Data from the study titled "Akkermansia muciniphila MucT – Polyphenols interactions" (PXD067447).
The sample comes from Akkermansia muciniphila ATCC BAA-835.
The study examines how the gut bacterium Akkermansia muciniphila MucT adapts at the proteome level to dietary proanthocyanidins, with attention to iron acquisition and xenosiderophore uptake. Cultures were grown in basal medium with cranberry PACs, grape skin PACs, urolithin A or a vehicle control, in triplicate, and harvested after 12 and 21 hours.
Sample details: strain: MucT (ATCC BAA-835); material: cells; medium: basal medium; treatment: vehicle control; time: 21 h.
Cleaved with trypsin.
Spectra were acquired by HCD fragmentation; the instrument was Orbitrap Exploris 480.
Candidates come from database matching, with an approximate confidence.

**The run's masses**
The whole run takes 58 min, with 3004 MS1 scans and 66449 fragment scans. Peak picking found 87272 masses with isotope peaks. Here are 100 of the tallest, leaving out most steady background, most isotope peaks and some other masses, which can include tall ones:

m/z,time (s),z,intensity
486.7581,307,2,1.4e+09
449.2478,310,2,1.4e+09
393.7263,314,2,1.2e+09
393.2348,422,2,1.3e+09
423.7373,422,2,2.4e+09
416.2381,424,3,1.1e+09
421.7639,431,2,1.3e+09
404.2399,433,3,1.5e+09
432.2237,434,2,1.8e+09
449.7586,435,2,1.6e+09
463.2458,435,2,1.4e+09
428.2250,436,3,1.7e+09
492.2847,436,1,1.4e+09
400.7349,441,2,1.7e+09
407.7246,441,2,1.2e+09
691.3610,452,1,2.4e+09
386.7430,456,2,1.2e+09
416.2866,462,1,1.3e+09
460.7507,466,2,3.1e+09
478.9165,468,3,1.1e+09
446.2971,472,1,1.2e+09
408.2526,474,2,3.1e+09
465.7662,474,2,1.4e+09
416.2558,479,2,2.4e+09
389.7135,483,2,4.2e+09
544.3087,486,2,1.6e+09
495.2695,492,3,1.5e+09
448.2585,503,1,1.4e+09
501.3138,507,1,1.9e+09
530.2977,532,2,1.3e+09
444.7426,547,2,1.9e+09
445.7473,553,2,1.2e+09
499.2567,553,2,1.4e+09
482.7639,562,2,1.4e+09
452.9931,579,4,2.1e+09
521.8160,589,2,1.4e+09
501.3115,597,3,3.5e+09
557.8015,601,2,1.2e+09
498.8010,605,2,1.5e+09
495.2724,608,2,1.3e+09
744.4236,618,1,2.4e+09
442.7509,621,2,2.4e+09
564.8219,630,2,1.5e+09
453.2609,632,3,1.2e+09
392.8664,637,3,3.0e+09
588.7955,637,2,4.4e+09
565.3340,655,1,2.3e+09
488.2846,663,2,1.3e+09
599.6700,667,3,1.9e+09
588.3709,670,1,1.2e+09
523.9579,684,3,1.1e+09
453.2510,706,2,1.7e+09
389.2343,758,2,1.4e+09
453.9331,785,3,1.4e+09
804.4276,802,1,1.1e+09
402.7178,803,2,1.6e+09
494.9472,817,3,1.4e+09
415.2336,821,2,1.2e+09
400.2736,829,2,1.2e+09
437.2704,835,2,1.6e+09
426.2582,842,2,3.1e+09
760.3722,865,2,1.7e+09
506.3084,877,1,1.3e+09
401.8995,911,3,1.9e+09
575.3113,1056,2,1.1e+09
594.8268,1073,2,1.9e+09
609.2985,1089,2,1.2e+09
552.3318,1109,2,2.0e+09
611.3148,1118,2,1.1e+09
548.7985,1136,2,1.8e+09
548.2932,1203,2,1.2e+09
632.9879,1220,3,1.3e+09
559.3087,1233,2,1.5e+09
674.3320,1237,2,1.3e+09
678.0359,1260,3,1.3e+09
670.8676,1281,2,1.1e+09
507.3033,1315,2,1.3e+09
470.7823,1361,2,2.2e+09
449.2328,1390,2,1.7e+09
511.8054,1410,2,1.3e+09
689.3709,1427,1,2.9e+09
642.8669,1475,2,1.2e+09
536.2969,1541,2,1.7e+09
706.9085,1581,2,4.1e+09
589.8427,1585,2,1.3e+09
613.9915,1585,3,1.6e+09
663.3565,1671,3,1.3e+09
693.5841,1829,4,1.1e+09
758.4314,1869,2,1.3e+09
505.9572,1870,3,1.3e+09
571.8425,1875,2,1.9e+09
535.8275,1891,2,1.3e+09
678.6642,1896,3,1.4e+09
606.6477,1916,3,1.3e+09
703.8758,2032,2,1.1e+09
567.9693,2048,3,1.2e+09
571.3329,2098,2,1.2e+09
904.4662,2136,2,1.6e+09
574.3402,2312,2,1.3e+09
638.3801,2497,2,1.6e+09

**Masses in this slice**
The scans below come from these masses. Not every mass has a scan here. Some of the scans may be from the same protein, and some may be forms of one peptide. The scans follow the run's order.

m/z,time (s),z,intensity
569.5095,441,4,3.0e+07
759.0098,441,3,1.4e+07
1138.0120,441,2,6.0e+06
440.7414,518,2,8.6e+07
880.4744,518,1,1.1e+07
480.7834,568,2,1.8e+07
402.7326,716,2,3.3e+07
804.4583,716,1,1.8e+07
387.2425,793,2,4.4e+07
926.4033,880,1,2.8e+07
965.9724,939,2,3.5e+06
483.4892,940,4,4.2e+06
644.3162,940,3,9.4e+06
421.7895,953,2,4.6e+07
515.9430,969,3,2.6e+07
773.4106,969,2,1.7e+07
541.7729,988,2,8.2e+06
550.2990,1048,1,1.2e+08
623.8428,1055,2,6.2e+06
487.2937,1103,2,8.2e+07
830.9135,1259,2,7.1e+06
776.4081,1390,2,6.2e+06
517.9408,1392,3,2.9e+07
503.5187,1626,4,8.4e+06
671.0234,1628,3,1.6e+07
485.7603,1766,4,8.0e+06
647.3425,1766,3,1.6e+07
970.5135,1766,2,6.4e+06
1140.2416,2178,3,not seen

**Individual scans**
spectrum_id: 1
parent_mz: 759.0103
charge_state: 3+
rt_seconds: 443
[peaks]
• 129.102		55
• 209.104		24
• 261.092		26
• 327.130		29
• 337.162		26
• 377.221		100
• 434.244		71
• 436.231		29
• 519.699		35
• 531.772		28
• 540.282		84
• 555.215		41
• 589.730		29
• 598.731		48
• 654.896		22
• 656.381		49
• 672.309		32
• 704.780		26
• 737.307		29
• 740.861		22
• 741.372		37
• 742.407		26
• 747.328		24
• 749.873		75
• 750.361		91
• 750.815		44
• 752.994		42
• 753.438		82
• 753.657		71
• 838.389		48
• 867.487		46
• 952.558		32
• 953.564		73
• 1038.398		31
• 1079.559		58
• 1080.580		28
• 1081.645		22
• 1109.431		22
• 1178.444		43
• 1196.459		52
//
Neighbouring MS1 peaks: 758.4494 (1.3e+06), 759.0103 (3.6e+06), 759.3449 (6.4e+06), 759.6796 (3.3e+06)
Peptide matches:
* METTHHGEDASPDNPPRQQK, 90%
Identified fragments: 129.10 = y(1)-H2O+, 261.09 = b(2)+, 327.13 = int PDN, 377.22 = y(6)++, 434.24 = y(7)++, 519.70 = b(9)++, 531.77 = y(9)-NH3++, 540.28 = y(9)++, 555.22 = b(10)++, 589.73 = b(11)-H2O++, 598.73 = b(11)++, 656.38 = y(5)+, 704.78 = b(13)++, 737.31 = b(6)+, 752.99 = parent-H2O+++, 753.44 = y(6)+, 838.39 = y(15)++, 867.49 = y(7)+, 1038.40 = b(9)+, 1079.56 = y(9)+, 1109.43 = b(10)+, 1178.44 = b(11)-H2O+, 1196.46 = b(11)+

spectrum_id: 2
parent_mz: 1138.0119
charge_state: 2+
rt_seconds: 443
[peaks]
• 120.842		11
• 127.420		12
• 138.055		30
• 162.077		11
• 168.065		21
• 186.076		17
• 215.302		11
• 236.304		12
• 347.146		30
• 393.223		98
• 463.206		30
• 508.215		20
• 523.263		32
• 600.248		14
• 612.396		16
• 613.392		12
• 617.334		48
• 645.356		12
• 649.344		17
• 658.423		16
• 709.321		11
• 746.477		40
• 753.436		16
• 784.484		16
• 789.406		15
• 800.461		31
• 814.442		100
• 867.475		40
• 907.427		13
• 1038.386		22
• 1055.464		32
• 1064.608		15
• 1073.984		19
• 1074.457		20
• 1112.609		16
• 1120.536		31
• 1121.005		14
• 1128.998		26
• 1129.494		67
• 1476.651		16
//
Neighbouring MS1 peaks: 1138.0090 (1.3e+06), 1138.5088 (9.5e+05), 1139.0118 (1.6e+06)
The same neutral mass as scan 1, at another charge and at about the same time. Recurring here: scan 1's b(9)+, y(6)+ and y(7)+.
Peptide matches:
* METTHHGEDASPDNPPRQQK, 60%
Identified fragments: 600.25 = b(5)+, 753.44 = y(6)+, 867.48 = y(7)+, 1038.39 = b(9)+, 1129.00 = parent-H2O++, 1129.49 = parent-NH3++

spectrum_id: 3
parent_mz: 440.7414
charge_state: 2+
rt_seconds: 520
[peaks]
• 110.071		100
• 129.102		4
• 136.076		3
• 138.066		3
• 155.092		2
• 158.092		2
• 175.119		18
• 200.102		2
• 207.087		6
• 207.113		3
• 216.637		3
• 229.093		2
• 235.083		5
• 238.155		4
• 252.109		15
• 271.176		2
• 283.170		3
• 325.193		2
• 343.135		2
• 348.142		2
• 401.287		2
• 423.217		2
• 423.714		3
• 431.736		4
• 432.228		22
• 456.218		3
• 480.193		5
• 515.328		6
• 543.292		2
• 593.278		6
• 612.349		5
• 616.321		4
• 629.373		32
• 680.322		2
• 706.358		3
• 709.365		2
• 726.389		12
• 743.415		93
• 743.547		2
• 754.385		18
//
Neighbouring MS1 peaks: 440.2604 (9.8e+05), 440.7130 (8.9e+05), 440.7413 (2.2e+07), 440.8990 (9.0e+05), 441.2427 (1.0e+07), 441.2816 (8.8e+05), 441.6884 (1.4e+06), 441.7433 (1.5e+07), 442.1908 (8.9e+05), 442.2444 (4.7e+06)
Peptide matches:
* HNNNLIR, 99%
Identified fragments: 110.07 = immonium H, 158.09 = y(1)-NH3+, 175.12 = y(1)+, 229.09 = int NN, 235.08 = b(2)-NH3+, 252.11 = b(2)+, 271.18 = y(2)-NH3+, 343.14 = int NNN, 348.14 = b(3)-H2O+, 401.29 = y(3)+, 431.74 = parent-H2O++, 432.23 = parent-NH3++, 456.22 = int NNNL, 480.19 = b(4)+, 515.33 = y(4)+, 593.28 = b(5)+, 612.35 = y(5)-NH3+, 629.37 = y(5)+, 706.36 = b(6)+, 726.39 = y(6)-NH3+, 743.42 = y(6)+

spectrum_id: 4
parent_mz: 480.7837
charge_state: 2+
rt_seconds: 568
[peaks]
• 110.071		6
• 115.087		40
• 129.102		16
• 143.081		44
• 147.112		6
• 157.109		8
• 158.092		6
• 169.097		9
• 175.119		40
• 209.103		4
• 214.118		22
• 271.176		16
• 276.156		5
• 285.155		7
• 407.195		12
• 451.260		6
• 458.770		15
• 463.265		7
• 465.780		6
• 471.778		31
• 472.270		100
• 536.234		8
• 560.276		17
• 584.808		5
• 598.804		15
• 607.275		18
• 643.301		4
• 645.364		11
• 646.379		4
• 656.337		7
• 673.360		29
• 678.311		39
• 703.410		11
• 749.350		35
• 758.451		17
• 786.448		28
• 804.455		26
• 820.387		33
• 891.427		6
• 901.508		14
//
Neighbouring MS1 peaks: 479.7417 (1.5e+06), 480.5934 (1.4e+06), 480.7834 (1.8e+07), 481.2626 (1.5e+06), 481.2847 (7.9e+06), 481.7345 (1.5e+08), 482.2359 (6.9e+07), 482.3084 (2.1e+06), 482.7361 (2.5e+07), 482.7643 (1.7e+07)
Peptide matches:
* RTGSSAILR, 99%
Identified fragments: 157.11 = y(1)-H2O+, 158.09 = y(1)-NH3+, 175.12 = y(1)+, 271.18 = y(2)-NH3+, 471.78 = parent-H2O++, 472.27 = parent-NH3++, 560.28 = b(6)+, 645.36 = a(7)+, 646.38 = y(6)+, 656.34 = b(7)-NH3+, 673.36 = b(7)+, 703.41 = y(7)+, 758.45 = a(8)+, 786.45 = b(8)+, 804.46 = y(8)+
Probable second peptide in the scan: AAAAAAEMEK (2+, m/z 481.73): 143.08 = b(2)+, 147.11 = y(1)+, 214.12 = b(3)+, 276.16 = y(2)+, 285.16 = b(4)+, 407.20 = y(3)+, 536.23 = y(4)+, 607.28 = y(5)+, 678.31 = y(6)+, 749.35 = y(7)+, 820.39 = y(8)+, 891.43 = y(9)+

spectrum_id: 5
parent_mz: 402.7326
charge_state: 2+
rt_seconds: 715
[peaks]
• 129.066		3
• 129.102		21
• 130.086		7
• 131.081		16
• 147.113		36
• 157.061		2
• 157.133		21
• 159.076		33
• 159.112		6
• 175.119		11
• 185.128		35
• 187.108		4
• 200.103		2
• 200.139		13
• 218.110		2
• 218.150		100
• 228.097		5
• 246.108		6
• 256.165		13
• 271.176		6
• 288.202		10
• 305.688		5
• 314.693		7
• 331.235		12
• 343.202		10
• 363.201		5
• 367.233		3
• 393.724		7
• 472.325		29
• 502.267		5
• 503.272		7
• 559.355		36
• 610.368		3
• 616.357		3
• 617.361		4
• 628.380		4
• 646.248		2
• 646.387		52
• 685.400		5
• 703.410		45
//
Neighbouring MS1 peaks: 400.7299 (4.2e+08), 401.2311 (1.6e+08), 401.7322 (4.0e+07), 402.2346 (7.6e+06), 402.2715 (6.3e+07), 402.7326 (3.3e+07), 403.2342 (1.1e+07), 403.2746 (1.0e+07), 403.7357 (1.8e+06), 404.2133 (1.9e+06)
Compared with scan 4, this peptide measures about 156.10 Da lighter. Recurring here: scan 4's y(1)+, y(6)+ and y(7)+.
Peptide matches:
* TGSSAILR, 99%
Identified fragments: 131.08 = a(2)+, 157.13 = int AI-CO, 159.08 = b(2)+, 175.12 = y(1)+, 185.13 = int AI, 228.10 = b(3)-H2O+, 246.11 = b(3)+, 271.18 = y(2)-NH3+, 288.20 = y(2)+, 314.69 = y(6)-H2O++, 343.20 = y(7)-H2O++, 393.72 = parent-H2O++, 472.33 = y(4)+, 559.36 = y(5)+, 628.38 = y(6)-H2O+, 646.39 = y(6)+, 685.40 = y(7)-H2O+, 703.41 = y(7)+

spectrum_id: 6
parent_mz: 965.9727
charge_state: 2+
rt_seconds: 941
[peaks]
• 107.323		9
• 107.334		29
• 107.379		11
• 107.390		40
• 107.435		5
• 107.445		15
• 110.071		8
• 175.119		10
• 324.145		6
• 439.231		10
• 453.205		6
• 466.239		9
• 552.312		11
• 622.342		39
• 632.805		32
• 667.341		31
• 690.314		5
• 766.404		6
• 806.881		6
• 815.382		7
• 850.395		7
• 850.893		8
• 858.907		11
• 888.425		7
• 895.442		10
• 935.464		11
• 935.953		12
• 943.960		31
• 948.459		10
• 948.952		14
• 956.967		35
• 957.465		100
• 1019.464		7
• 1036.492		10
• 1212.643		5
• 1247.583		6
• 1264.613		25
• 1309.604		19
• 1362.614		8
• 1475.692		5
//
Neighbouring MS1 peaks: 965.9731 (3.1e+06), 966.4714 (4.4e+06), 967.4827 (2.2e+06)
Peptide matches:
* TISHLDVENQGDRYGAR, 99%
Identified fragments: 110.07 = immonium H, 175.12 = y(1)+, 439.23 = b(4)+, 466.24 = y(4)+, 552.31 = b(5)+, 622.34 = y(5)+, 632.81 = y(11)++, 667.34 = b(6)+, 690.31 = y(12)++, 766.40 = b(7)+, 806.88 = y(14)-NH3++, 815.38 = y(14)++, 850.40 = y(15)-NH3++, 850.89 = y(15)-NH3++ isotope, 858.91 = y(15)++, 895.44 = b(8)+, 956.97 = parent-H2O++, 957.47 = parent-NH3++, 1019.46 = y(9)-NH3+, 1036.49 = y(9)+, 1247.58 = y(11)-NH3+, 1264.61 = y(11)+, 1309.60 = b(12)+, 1362.61 = y(12)-NH3+, 1475.69 = y(13)-NH3+

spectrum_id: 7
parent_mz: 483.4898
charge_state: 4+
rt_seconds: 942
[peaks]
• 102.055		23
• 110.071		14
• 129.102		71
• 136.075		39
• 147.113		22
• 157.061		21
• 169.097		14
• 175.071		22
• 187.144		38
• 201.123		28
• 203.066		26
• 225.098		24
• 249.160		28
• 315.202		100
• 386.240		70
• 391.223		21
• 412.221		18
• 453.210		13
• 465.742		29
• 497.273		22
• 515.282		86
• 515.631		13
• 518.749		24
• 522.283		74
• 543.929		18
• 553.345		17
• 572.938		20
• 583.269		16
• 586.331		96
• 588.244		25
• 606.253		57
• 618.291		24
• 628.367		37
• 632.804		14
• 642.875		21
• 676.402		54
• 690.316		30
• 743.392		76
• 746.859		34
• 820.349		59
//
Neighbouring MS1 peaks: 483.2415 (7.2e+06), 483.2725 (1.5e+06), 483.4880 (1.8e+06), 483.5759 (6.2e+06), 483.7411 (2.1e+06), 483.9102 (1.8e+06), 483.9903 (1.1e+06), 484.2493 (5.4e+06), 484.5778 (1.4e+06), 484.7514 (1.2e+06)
Peptide matches:
* TISHLDVENQGDRYGAR, 90%
Identified fragments: 102.06 = immonium E, 110.07 = immonium H, 136.08 = immonium Y, 187.14 = a(2)+, 453.21 = y(8)-NH3++, 518.75 = y(9)++, 543.93 = y(14)+++, 572.94 = y(15)+++, 583.27 = y(10)++, 632.80 = y(11)++, 690.32 = y(12)++, 746.86 = y(13)++
Probable second peptide in the scan: SDCKTAVDLEAPAK (3+, m/z 483.24): 147.11 = y(1)+, 203.07 = b(2)+, 315.20 = y(3)+, 386.24 = y(4)+, 515.28 = y(5)+, 606.25 = b(6)+, 628.37 = y(6)+, 743.39 = y(7)+, 820.35 = b(8)+

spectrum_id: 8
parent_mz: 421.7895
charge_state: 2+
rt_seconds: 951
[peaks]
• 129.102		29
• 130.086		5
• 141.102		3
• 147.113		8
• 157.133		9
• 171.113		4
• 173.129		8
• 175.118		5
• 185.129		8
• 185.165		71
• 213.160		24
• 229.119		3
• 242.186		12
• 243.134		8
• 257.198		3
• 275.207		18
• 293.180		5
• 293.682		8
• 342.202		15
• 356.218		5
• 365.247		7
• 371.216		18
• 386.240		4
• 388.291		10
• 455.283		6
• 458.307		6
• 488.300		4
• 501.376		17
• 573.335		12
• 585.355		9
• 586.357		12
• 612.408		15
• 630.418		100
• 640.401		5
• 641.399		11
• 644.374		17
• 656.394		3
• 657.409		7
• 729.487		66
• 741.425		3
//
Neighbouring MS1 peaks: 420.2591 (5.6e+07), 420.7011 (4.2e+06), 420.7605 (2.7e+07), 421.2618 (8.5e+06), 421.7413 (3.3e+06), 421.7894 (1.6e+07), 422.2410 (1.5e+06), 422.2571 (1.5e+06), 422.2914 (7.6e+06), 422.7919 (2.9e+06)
Peptide matches:
* IVELLKK, 99%
Identified fragments: 129.10 = y(1)-H2O+, 130.09 = y(1)-NH3+, 147.11 = y(1)+, 185.17 = a(2)+, 213.16 = b(2)+, 229.12 = int VE, 242.19 = int LK, 243.13 = int EL, 257.20 = y(2)-H2O+, 275.21 = y(2)+, 342.20 = b(3)+, 356.22 = int ELL, 365.25 = y(6)++, 388.29 = y(3)+, 455.28 = b(4)+, 501.38 = y(4)+, 612.41 = y(5)-H2O+, 630.42 = y(5)+, 729.49 = y(6)+
Probable second peptide in the scan: TPADVLAR (2+, m/z 421.74): 175.12 = y(1)+, 458.31 = y(4)+, 573.34 = y(5)+, 644.37 = y(6)+, 741.43 = y(7)+

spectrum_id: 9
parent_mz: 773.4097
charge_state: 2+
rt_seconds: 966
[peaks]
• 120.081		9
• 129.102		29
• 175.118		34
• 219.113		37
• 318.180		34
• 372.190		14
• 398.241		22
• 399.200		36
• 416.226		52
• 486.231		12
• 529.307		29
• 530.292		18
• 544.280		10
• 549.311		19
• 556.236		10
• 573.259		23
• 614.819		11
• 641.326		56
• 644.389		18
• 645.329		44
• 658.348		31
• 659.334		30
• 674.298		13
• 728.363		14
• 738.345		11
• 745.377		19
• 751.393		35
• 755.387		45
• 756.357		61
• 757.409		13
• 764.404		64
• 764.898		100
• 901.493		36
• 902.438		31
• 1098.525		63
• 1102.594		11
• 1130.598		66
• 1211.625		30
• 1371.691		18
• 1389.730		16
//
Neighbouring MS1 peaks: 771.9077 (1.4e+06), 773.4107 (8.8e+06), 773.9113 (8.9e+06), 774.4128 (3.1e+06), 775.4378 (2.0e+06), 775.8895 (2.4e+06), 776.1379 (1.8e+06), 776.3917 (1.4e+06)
Peptide matches:
* FAVIGRQETQPSGR, 99%
Identified fragments: 120.08 = immonium F, 175.12 = y(1)+, 219.11 = b(2)+, 318.18 = b(3)+, 399.20 = y(4)-NH3+, 416.23 = y(4)+, 544.28 = y(5)+, 614.82 = y(11)++, 644.39 = b(6)+, 645.33 = y(6)+, 756.36 = y(7)-H2O+, 764.40 = parent-H2O++, 764.90 = parent-NH3++, 901.49 = b(8)+, 902.44 = y(8)+, 1098.53 = y(10)-NH3+, 1102.59 = a(10)+, 1130.60 = b(10)+, 1211.63 = y(11)-NH3+, 1371.69 = b(13)+

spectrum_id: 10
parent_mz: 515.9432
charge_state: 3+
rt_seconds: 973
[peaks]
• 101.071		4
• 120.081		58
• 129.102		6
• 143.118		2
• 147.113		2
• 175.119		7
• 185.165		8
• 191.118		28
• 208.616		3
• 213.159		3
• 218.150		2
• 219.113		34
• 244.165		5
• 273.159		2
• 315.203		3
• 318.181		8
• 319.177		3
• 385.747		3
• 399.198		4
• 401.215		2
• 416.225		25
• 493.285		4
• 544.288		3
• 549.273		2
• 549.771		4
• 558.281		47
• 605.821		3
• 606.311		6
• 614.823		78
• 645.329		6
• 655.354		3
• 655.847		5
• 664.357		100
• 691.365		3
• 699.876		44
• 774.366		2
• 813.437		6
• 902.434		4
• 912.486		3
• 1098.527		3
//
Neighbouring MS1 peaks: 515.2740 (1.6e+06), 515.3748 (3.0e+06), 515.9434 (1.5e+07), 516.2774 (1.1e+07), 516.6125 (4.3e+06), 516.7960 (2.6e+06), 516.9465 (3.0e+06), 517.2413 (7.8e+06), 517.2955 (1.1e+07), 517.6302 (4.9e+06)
The same neutral mass as scan 9, in a different charge state and at about the same time. Shared peaks include scan 9's b(2)+, b(3)+, y(1)+, y(4)+, y(5)+, y(6)+, y(8)+ and y(11)++.
Peptide matches:
* FAVIGRQETQPSGR, 99%
Identified fragments: 101.07 = immonium Q, 120.08 = immonium F, 175.12 = y(1)+, 185.17 = int VI-CO, 191.12 = a(2)+, 208.62 = y(4)++, 213.16 = int VI, 219.11 = b(2)+, 318.18 = b(3)+, 399.20 = y(4)-NH3+, 416.23 = y(4)+, 544.29 = y(5)+, 549.27 = y(10)-H2O++, 549.77 = y(10)-NH3++, 558.28 = y(10)++, 606.31 = y(11)-NH3++, 614.82 = y(11)++, 645.33 = y(6)+, 655.35 = y(12)-H2O++, 655.85 = y(12)-NH3++, 664.36 = y(12)++, 691.37 = y(13)-NH3++, 699.88 = y(13)++, 774.37 = y(7)+, 902.43 = y(8)+, 1098.53 = y(10)-NH3+

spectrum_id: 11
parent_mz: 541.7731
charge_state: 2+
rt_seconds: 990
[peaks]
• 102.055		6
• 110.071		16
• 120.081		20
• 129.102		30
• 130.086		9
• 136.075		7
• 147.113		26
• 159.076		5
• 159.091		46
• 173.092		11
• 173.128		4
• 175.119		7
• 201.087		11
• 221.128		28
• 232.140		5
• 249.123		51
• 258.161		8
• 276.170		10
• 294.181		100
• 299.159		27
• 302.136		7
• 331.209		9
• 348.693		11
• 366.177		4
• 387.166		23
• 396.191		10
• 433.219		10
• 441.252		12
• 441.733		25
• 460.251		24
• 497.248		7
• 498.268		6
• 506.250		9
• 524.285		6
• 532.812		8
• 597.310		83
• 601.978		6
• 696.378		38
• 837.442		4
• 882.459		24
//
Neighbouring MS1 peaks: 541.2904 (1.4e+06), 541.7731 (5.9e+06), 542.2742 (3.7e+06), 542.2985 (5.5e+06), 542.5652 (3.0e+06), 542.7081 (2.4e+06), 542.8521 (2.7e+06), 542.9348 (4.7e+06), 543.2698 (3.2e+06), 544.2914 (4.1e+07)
Peptide matches:
* AEWVHEVGR, 99%
Identified fragments: 102.06 = immonium E, 110.07 = immonium H, 159.09 = immonium W, 173.09 = a(2)+, 175.12 = y(1)+, 201.09 = b(2)+, 232.14 = y(2)+, 299.16 = y(5)++, 331.21 = y(3)+, 348.69 = y(6)++, 366.18 = int VHE, 387.17 = b(3)+, 433.22 = y(7)-NH3++, 441.73 = y(7)++, 460.25 = y(4)+, 497.25 = y(8)-H2O++, 506.25 = y(8)++, 597.31 = y(5)+, 696.38 = y(6)+, 882.46 = y(7)+

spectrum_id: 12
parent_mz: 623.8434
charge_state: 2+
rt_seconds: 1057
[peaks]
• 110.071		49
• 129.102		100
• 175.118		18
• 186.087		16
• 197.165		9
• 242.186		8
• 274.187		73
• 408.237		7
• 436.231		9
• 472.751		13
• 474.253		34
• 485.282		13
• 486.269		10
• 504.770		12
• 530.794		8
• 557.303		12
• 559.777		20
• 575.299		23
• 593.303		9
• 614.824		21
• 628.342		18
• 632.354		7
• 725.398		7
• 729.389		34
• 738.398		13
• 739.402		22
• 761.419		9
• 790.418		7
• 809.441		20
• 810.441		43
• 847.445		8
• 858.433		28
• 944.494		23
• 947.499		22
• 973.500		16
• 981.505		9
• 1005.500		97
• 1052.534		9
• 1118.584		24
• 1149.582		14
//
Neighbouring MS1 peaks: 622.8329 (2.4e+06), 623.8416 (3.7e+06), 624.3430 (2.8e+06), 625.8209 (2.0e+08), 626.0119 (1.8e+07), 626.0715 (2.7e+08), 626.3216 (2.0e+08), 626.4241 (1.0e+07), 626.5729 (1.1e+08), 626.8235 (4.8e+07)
Peptide matches:
* KIFETAAPDVR, 99%
Identified fragments: 175.12 = y(1)+, 242.19 = b(2)+, 274.19 = y(2)+, 486.27 = y(4)+, 557.30 = y(5)+, 628.34 = y(6)+, 729.39 = y(7)+, 761.42 = b(7)+, 858.43 = y(8)+, 973.50 = b(9)+, 1005.50 = y(9)+, 1118.58 = y(10)+

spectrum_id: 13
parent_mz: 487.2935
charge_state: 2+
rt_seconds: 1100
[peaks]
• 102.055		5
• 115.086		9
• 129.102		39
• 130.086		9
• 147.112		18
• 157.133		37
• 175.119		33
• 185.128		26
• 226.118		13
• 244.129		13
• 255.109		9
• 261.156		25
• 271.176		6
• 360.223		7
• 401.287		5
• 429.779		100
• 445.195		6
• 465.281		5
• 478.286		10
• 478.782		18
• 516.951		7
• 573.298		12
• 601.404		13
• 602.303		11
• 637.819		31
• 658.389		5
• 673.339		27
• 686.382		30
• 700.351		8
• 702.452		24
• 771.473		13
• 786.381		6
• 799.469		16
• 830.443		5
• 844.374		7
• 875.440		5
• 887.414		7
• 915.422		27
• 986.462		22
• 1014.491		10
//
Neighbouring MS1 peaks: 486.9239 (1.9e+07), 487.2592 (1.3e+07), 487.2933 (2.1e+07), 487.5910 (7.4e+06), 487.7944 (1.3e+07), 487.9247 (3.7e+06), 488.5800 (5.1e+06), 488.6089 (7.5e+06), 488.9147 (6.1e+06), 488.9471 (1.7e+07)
Peptide matches:
* DRTSLLIR, 99%
Identified fragments: 175.12 = y(1)+, 255.11 = b(2)-NH3+, 271.18 = y(2)-NH3+, 401.29 = y(3)+, 429.78 = y(7)++, 478.29 = parent-H2O++, 478.78 = parent-NH3++, 573.30 = b(5)+, 601.40 = y(5)+, 658.39 = a(6)+, 686.38 = b(6)+, 702.45 = y(6)+, 771.47 = a(7)+, 799.47 = b(7)+

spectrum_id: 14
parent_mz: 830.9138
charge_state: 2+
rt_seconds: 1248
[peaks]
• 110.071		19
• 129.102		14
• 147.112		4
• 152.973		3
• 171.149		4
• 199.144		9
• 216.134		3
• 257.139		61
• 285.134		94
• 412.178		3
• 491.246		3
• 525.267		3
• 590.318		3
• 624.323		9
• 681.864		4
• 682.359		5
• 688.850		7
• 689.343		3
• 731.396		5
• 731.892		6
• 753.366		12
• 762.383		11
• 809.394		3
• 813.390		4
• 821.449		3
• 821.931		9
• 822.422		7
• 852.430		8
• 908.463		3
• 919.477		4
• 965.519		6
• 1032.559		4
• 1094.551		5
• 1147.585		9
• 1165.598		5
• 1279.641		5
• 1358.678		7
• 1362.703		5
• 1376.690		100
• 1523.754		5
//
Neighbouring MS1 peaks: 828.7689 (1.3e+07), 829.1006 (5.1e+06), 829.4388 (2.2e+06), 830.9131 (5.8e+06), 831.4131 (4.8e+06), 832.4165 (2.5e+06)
Peptide matches:
* HFPNAELVETSSTTK, 99%
Identified fragments: 110.07 = immonium H, 129.10 = y(1)-H2O+, 147.11 = y(1)+, 257.14 = a(2)+, 285.13 = b(2)+, 525.27 = int PNAEL, 624.32 = y(6)+, 688.85 = y(13)++, 753.37 = y(7)+, 762.38 = y(14)++, 809.39 = b(7)+, 852.43 = y(8)+, 908.46 = b(8)+, 965.52 = y(9)+, 1094.55 = y(10)+, 1147.59 = y(11)-H2O+, 1165.60 = y(11)+, 1279.64 = y(12)+, 1358.68 = y(13)-H2O+, 1376.69 = y(13)+, 1523.75 = y(14)+

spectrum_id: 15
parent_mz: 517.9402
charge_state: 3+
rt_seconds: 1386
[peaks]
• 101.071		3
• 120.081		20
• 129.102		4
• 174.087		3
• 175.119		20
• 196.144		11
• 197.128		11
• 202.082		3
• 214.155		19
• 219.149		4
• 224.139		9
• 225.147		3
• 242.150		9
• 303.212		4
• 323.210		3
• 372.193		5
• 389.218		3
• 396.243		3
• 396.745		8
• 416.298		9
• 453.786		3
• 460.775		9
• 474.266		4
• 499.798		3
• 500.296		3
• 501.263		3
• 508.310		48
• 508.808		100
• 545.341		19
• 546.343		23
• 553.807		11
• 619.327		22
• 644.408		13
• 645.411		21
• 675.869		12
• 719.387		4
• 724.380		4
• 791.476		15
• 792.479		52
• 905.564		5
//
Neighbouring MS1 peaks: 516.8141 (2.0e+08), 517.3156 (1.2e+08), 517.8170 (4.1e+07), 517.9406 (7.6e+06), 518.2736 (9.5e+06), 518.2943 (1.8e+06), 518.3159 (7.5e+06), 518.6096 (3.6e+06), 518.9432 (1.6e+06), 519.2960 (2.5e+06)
Peptide matches:
* NSLMADIPREHIR, 99%
Identified fragments: 174.09 = a(2)+, 175.12 = y(1)+, 202.08 = b(2)+, 460.78 = y(7)++, 553.81 = y(9)++, 619.33 = y(10)++, 675.87 = y(11)++, 719.39 = y(12)++
Probable second peptide in the scan: QLFVELKR (2+, m/z 516.81): 242.15 = b(2)+, 303.21 = y(2)+, 389.22 = b(3)+, 416.30 = y(3)+, 545.34 = y(4)+, 644.41 = y(5)+, 791.48 = y(6)+

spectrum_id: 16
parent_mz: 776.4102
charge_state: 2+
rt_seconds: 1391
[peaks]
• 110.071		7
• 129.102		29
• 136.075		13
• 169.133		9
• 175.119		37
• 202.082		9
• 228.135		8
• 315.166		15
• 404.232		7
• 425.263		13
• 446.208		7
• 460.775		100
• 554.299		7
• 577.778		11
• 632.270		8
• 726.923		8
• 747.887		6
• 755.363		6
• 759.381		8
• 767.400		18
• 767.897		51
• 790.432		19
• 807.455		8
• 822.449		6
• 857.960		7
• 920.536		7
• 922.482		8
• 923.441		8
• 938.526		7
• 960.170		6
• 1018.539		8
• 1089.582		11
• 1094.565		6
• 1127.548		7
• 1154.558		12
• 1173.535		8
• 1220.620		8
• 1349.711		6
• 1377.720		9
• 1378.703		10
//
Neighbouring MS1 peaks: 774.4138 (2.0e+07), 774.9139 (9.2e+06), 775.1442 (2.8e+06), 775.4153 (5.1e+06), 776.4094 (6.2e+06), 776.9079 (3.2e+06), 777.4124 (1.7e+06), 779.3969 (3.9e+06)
The same neutral mass as scan 15, in a different charge state and at about the same time. Shared peaks include that scan's b(2)+, y(1)+ and y(7)++.
Peptide matches:
* NSLMADIPREHIR, 99%
Identified fragments: 110.07 = immonium H, 175.12 = y(1)+, 202.08 = b(2)+, 315.17 = b(3)+, 404.23 = y(6)++, 425.26 = y(3)+, 446.21 = b(4)+, 460.78 = y(7)++, 554.30 = y(4)+, 632.27 = b(6)+, 767.40 = parent-H2O++, 767.90 = parent-NH3++, 790.43 = y(6)-NH3+, 807.46 = y(6)+, 920.54 = y(7)+, 1018.54 = y(8)-NH3+, 1089.58 = y(9)-NH3+, 1127.55 = b(10)+, 1220.62 = y(10)-NH3+

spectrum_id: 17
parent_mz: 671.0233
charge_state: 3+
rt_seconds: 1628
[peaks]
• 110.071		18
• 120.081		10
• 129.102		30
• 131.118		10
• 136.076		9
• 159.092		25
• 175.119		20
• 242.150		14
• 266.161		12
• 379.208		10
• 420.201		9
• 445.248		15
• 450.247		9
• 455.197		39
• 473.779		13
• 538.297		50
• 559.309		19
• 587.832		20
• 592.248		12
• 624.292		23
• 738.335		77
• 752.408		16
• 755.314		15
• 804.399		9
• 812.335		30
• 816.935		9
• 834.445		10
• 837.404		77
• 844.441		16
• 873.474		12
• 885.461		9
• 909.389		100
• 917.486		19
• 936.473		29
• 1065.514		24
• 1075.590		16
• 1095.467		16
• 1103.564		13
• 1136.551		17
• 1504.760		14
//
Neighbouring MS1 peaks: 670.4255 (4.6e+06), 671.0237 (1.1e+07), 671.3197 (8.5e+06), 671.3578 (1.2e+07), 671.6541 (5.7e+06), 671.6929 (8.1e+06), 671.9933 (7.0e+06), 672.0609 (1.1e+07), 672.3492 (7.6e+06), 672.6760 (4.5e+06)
Peptide matches:
* IQHKPGTLAEVVNC(pam)FQR, 90%
Identified fragments: 110.07 = immonium H, 120.08 = immonium F, 175.12 = y(1)+, 242.15 = b(2)+, 266.16 = int HK, 379.21 = b(3)+, 450.25 = y(3)+, 473.78 = b(9)++, 538.30 = b(10)++, 587.83 = b(11)++, 624.29 = y(4)+, 738.34 = y(5)+, 816.94 = y(14)++, 837.40 = y(6)+, 885.46 = y(15)++, 936.47 = y(7)+, 1065.51 = y(8)+, 1075.59 = b(10)+, 1136.55 = y(9)+, 1504.76 = y(13)+

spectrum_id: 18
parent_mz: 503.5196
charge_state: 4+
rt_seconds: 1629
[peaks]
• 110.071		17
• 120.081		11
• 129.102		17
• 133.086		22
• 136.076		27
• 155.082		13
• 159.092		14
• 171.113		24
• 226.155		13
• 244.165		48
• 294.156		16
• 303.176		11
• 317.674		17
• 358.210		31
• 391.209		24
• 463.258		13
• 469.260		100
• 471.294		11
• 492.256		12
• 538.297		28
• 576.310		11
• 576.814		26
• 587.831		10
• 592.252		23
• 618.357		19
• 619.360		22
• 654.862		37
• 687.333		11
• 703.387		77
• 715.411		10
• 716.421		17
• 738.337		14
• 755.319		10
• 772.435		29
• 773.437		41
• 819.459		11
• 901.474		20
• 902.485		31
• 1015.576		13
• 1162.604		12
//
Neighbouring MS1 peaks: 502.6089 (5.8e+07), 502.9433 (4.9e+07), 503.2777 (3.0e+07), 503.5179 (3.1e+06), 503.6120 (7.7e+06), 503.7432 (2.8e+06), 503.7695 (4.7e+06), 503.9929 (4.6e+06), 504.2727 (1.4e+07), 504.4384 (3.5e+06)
Peptide matches:
* IQHKPGTLAEVVNC(pam)FQR, 40%
Identified fragments: 110.07 = immonium H, 120.08 = immonium F, 303.18 = y(2)+, 463.26 = b(13)+++, 538.30 = b(10)++, 587.83 = b(11)++, 738.34 = y(5)+

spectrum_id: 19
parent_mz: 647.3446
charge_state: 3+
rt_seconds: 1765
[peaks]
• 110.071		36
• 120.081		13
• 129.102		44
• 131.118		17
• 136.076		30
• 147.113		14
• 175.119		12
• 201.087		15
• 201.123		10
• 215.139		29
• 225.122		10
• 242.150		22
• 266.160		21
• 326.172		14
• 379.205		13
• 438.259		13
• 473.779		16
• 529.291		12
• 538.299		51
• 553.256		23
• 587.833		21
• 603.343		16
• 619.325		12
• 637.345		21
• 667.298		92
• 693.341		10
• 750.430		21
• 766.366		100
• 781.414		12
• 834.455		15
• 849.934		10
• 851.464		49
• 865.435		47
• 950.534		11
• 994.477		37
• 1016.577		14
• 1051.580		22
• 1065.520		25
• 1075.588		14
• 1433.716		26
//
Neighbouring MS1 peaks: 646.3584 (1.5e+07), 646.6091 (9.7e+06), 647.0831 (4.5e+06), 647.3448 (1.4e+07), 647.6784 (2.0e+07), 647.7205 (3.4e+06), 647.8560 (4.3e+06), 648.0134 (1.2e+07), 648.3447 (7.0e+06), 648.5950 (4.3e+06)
Against scan 17, this peptide measures about 71.04 Da lighter. Recurring here: scan 17's b(2)+, b(3)+, b(9)++, b(10)+, b(10)++, b(11)++ and y(1)+. Moved by the same mass: scan 17's y(4)+ to 553.26, y(5)+ to 667.30, y(6)+ to 766.37, y(7)+ to 865.44, y(8)+ to 994.48.
Peptide matches:
* IQHKPGTLAEVVNCFQR, 99%
Identified fragments: 110.07 = immonium H, 120.08 = immonium F, 175.12 = y(1)+, 201.09 = int AE, 215.14 = int TL, 225.12 = b(2)-NH3+, 242.15 = b(2)+, 266.16 = int HK, 379.21 = b(3)+, 438.26 = b(8)++, 473.78 = b(9)++, 529.29 = b(10)-H2O++, 538.30 = b(10)++, 553.26 = y(4)+, 587.83 = b(11)++, 667.30 = y(5)+, 766.37 = y(6)+, 781.41 = y(14)++, 849.93 = y(15)++, 865.44 = y(7)+, 994.48 = y(8)+, 1065.52 = y(9)+, 1075.59 = b(10)+, 1433.72 = y(13)+

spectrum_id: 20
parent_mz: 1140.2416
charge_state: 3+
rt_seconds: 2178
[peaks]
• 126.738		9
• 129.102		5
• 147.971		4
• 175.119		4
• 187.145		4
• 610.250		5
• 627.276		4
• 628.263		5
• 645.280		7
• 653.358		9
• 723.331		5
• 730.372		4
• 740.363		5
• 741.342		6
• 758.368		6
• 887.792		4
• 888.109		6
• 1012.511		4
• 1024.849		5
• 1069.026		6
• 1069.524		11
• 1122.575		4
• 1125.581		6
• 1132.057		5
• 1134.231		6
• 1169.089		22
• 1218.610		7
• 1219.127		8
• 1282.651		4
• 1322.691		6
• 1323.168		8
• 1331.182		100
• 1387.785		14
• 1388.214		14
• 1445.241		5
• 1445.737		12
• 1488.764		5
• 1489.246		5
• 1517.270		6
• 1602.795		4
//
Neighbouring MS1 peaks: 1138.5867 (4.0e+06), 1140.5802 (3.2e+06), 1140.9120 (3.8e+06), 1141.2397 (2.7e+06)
Peptide matches:
* LTGNGSDLPQVSINAASSNESAPMNIASVVYRR, 90%
Identified fragments: 175.12 = y(1)+, 187.15 = a(2)+, 627.28 = b(7)-H2O+, 628.26 = b(7)-NH3+, 645.28 = b(7)+, 653.36 = y(11)++, 730.37 = a(8)+, 740.36 = b(8)-H2O+, 741.34 = b(8)-NH3+, 758.37 = b(8)+, 1069.03 = y(20)++, 1069.52 = y(20)++ isotope, 1125.58 = y(21)++, 1134.23 = parent-H2O+++, 1169.09 = y(22)++, 1218.61 = y(23)++, 1282.65 = b(13)+, 1331.18 = y(25)++, 1445.24 = y(27)++, 1445.74 = y(27)++ isotope, 1488.76 = y(28)++, 1517.27 = y(29)++, 1602.80 = y(31)++

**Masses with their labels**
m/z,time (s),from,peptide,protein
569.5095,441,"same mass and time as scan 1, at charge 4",METTHHGEDASPDNPPRQQK,Bifunctional chorismate mutase/prephenate dehydratase (B2UL67)
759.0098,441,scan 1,METTHHGEDASPDNPPRQQK,Bifunctional chorismate mutase/prephenate dehydratase (B2UL67)
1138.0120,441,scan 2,METTHHGEDASPDNPPRQQK (uncertain),"Bifunctional chorismate mutase/prephenate dehydratase (B2UL67), if the peptide is right"
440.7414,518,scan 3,HNNNLIR,Bifunctional chorismate mutase/prephenate dehydratase (B2UL67)
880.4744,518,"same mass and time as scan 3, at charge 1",HNNNLIR,Bifunctional chorismate mutase/prephenate dehydratase (B2UL67)
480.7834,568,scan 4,RTGSSAILR,Lipoprotein (B2UMZ3)
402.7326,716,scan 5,TGSSAILR,Lipoprotein (B2UMZ3)
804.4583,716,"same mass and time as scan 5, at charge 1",TGSSAILR,Lipoprotein (B2UMZ3)
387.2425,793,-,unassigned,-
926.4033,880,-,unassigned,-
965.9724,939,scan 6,TISHLDVENQGDRYGAR,PA14 domain protein (B2UNQ7)
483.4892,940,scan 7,TISHLDVENQGDRYGAR,PA14 domain protein (B2UNQ7)
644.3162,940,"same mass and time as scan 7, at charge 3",TISHLDVENQGDRYGAR,PA14 domain protein (B2UNQ7)
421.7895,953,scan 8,IVELLKK,Bifunctional chorismate mutase/prephenate dehydratase (B2UL67)
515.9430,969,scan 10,FAVIGRQETQPSGR,Bifunctional chorismate mutase/prephenate dehydratase (B2UL67)
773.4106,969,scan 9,FAVIGRQETQPSGR,Bifunctional chorismate mutase/prephenate dehydratase (B2UL67)
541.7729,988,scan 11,AEWVHEVGR,Bifunctional chorismate mutase/prephenate dehydratase (B2UL67)
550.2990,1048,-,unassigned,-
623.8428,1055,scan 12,KIFETAAPDVR,PA14 domain protein (B2UNQ7)
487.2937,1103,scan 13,DRTSLLIR,Bifunctional chorismate mutase/prephenate dehydratase (B2UL67)
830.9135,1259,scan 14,HFPNAELVETSSTTK,Bifunctional chorismate mutase/prephenate dehydratase (B2UL67)
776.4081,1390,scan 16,NSLMADIPREHIR,Bifunctional chorismate mutase/prephenate dehydratase (B2UL67)
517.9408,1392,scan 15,NSLMADIPREHIR,Bifunctional chorismate mutase/prephenate dehydratase (B2UL67)
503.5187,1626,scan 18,IQHKPGTLAEVVNC(pam)FQR (only a guess),"Bifunctional chorismate mutase/prephenate dehydratase (B2UL67), if the peptide is right"
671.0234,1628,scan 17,IQHKPGTLAEVVNC(pam)FQR,Bifunctional chorismate mutase/prephenate dehydratase (B2UL67)
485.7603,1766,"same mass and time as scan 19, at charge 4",IQHKPGTLAEVVNCFQR,Bifunctional chorismate mutase/prephenate dehydratase (B2UL67)
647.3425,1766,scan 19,IQHKPGTLAEVVNCFQR,Bifunctional chorismate mutase/prephenate dehydratase (B2UL67)
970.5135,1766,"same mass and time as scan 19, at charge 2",IQHKPGTLAEVVNCFQR,Bifunctional chorismate mutase/prephenate dehydratase (B2UL67)
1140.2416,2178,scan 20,LTGNGSDLPQVSINAASSNESAPMNIASVVYRR,Lipoprotein (B2UMZ3)

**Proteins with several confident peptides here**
- Scans 1, 3, 8, 9, 10, 11, 13, 14, 15, 16, 17 and 19: 9 peptides of Bifunctional chorismate mutase/prephenate dehydratase (Amuc_0009, B2UL67). These scans cover residues 1-20, 45-51, 53-61, 197-209, 228-242 and 286-331 of its 385 residues. Scans 2 and 18 may belong here too.
- Scans 4, 5 and 20: 3 peptides of Lipoprotein (Amuc_0360, B2UMZ3). These scans cover residues 65-105 of its 184 residues.
- Scans 6, 7 and 12: 2 peptides of PA14 domain protein (Amuc_1960, B2UNQ7). These scans cover residues 53-80 of its 204 residues.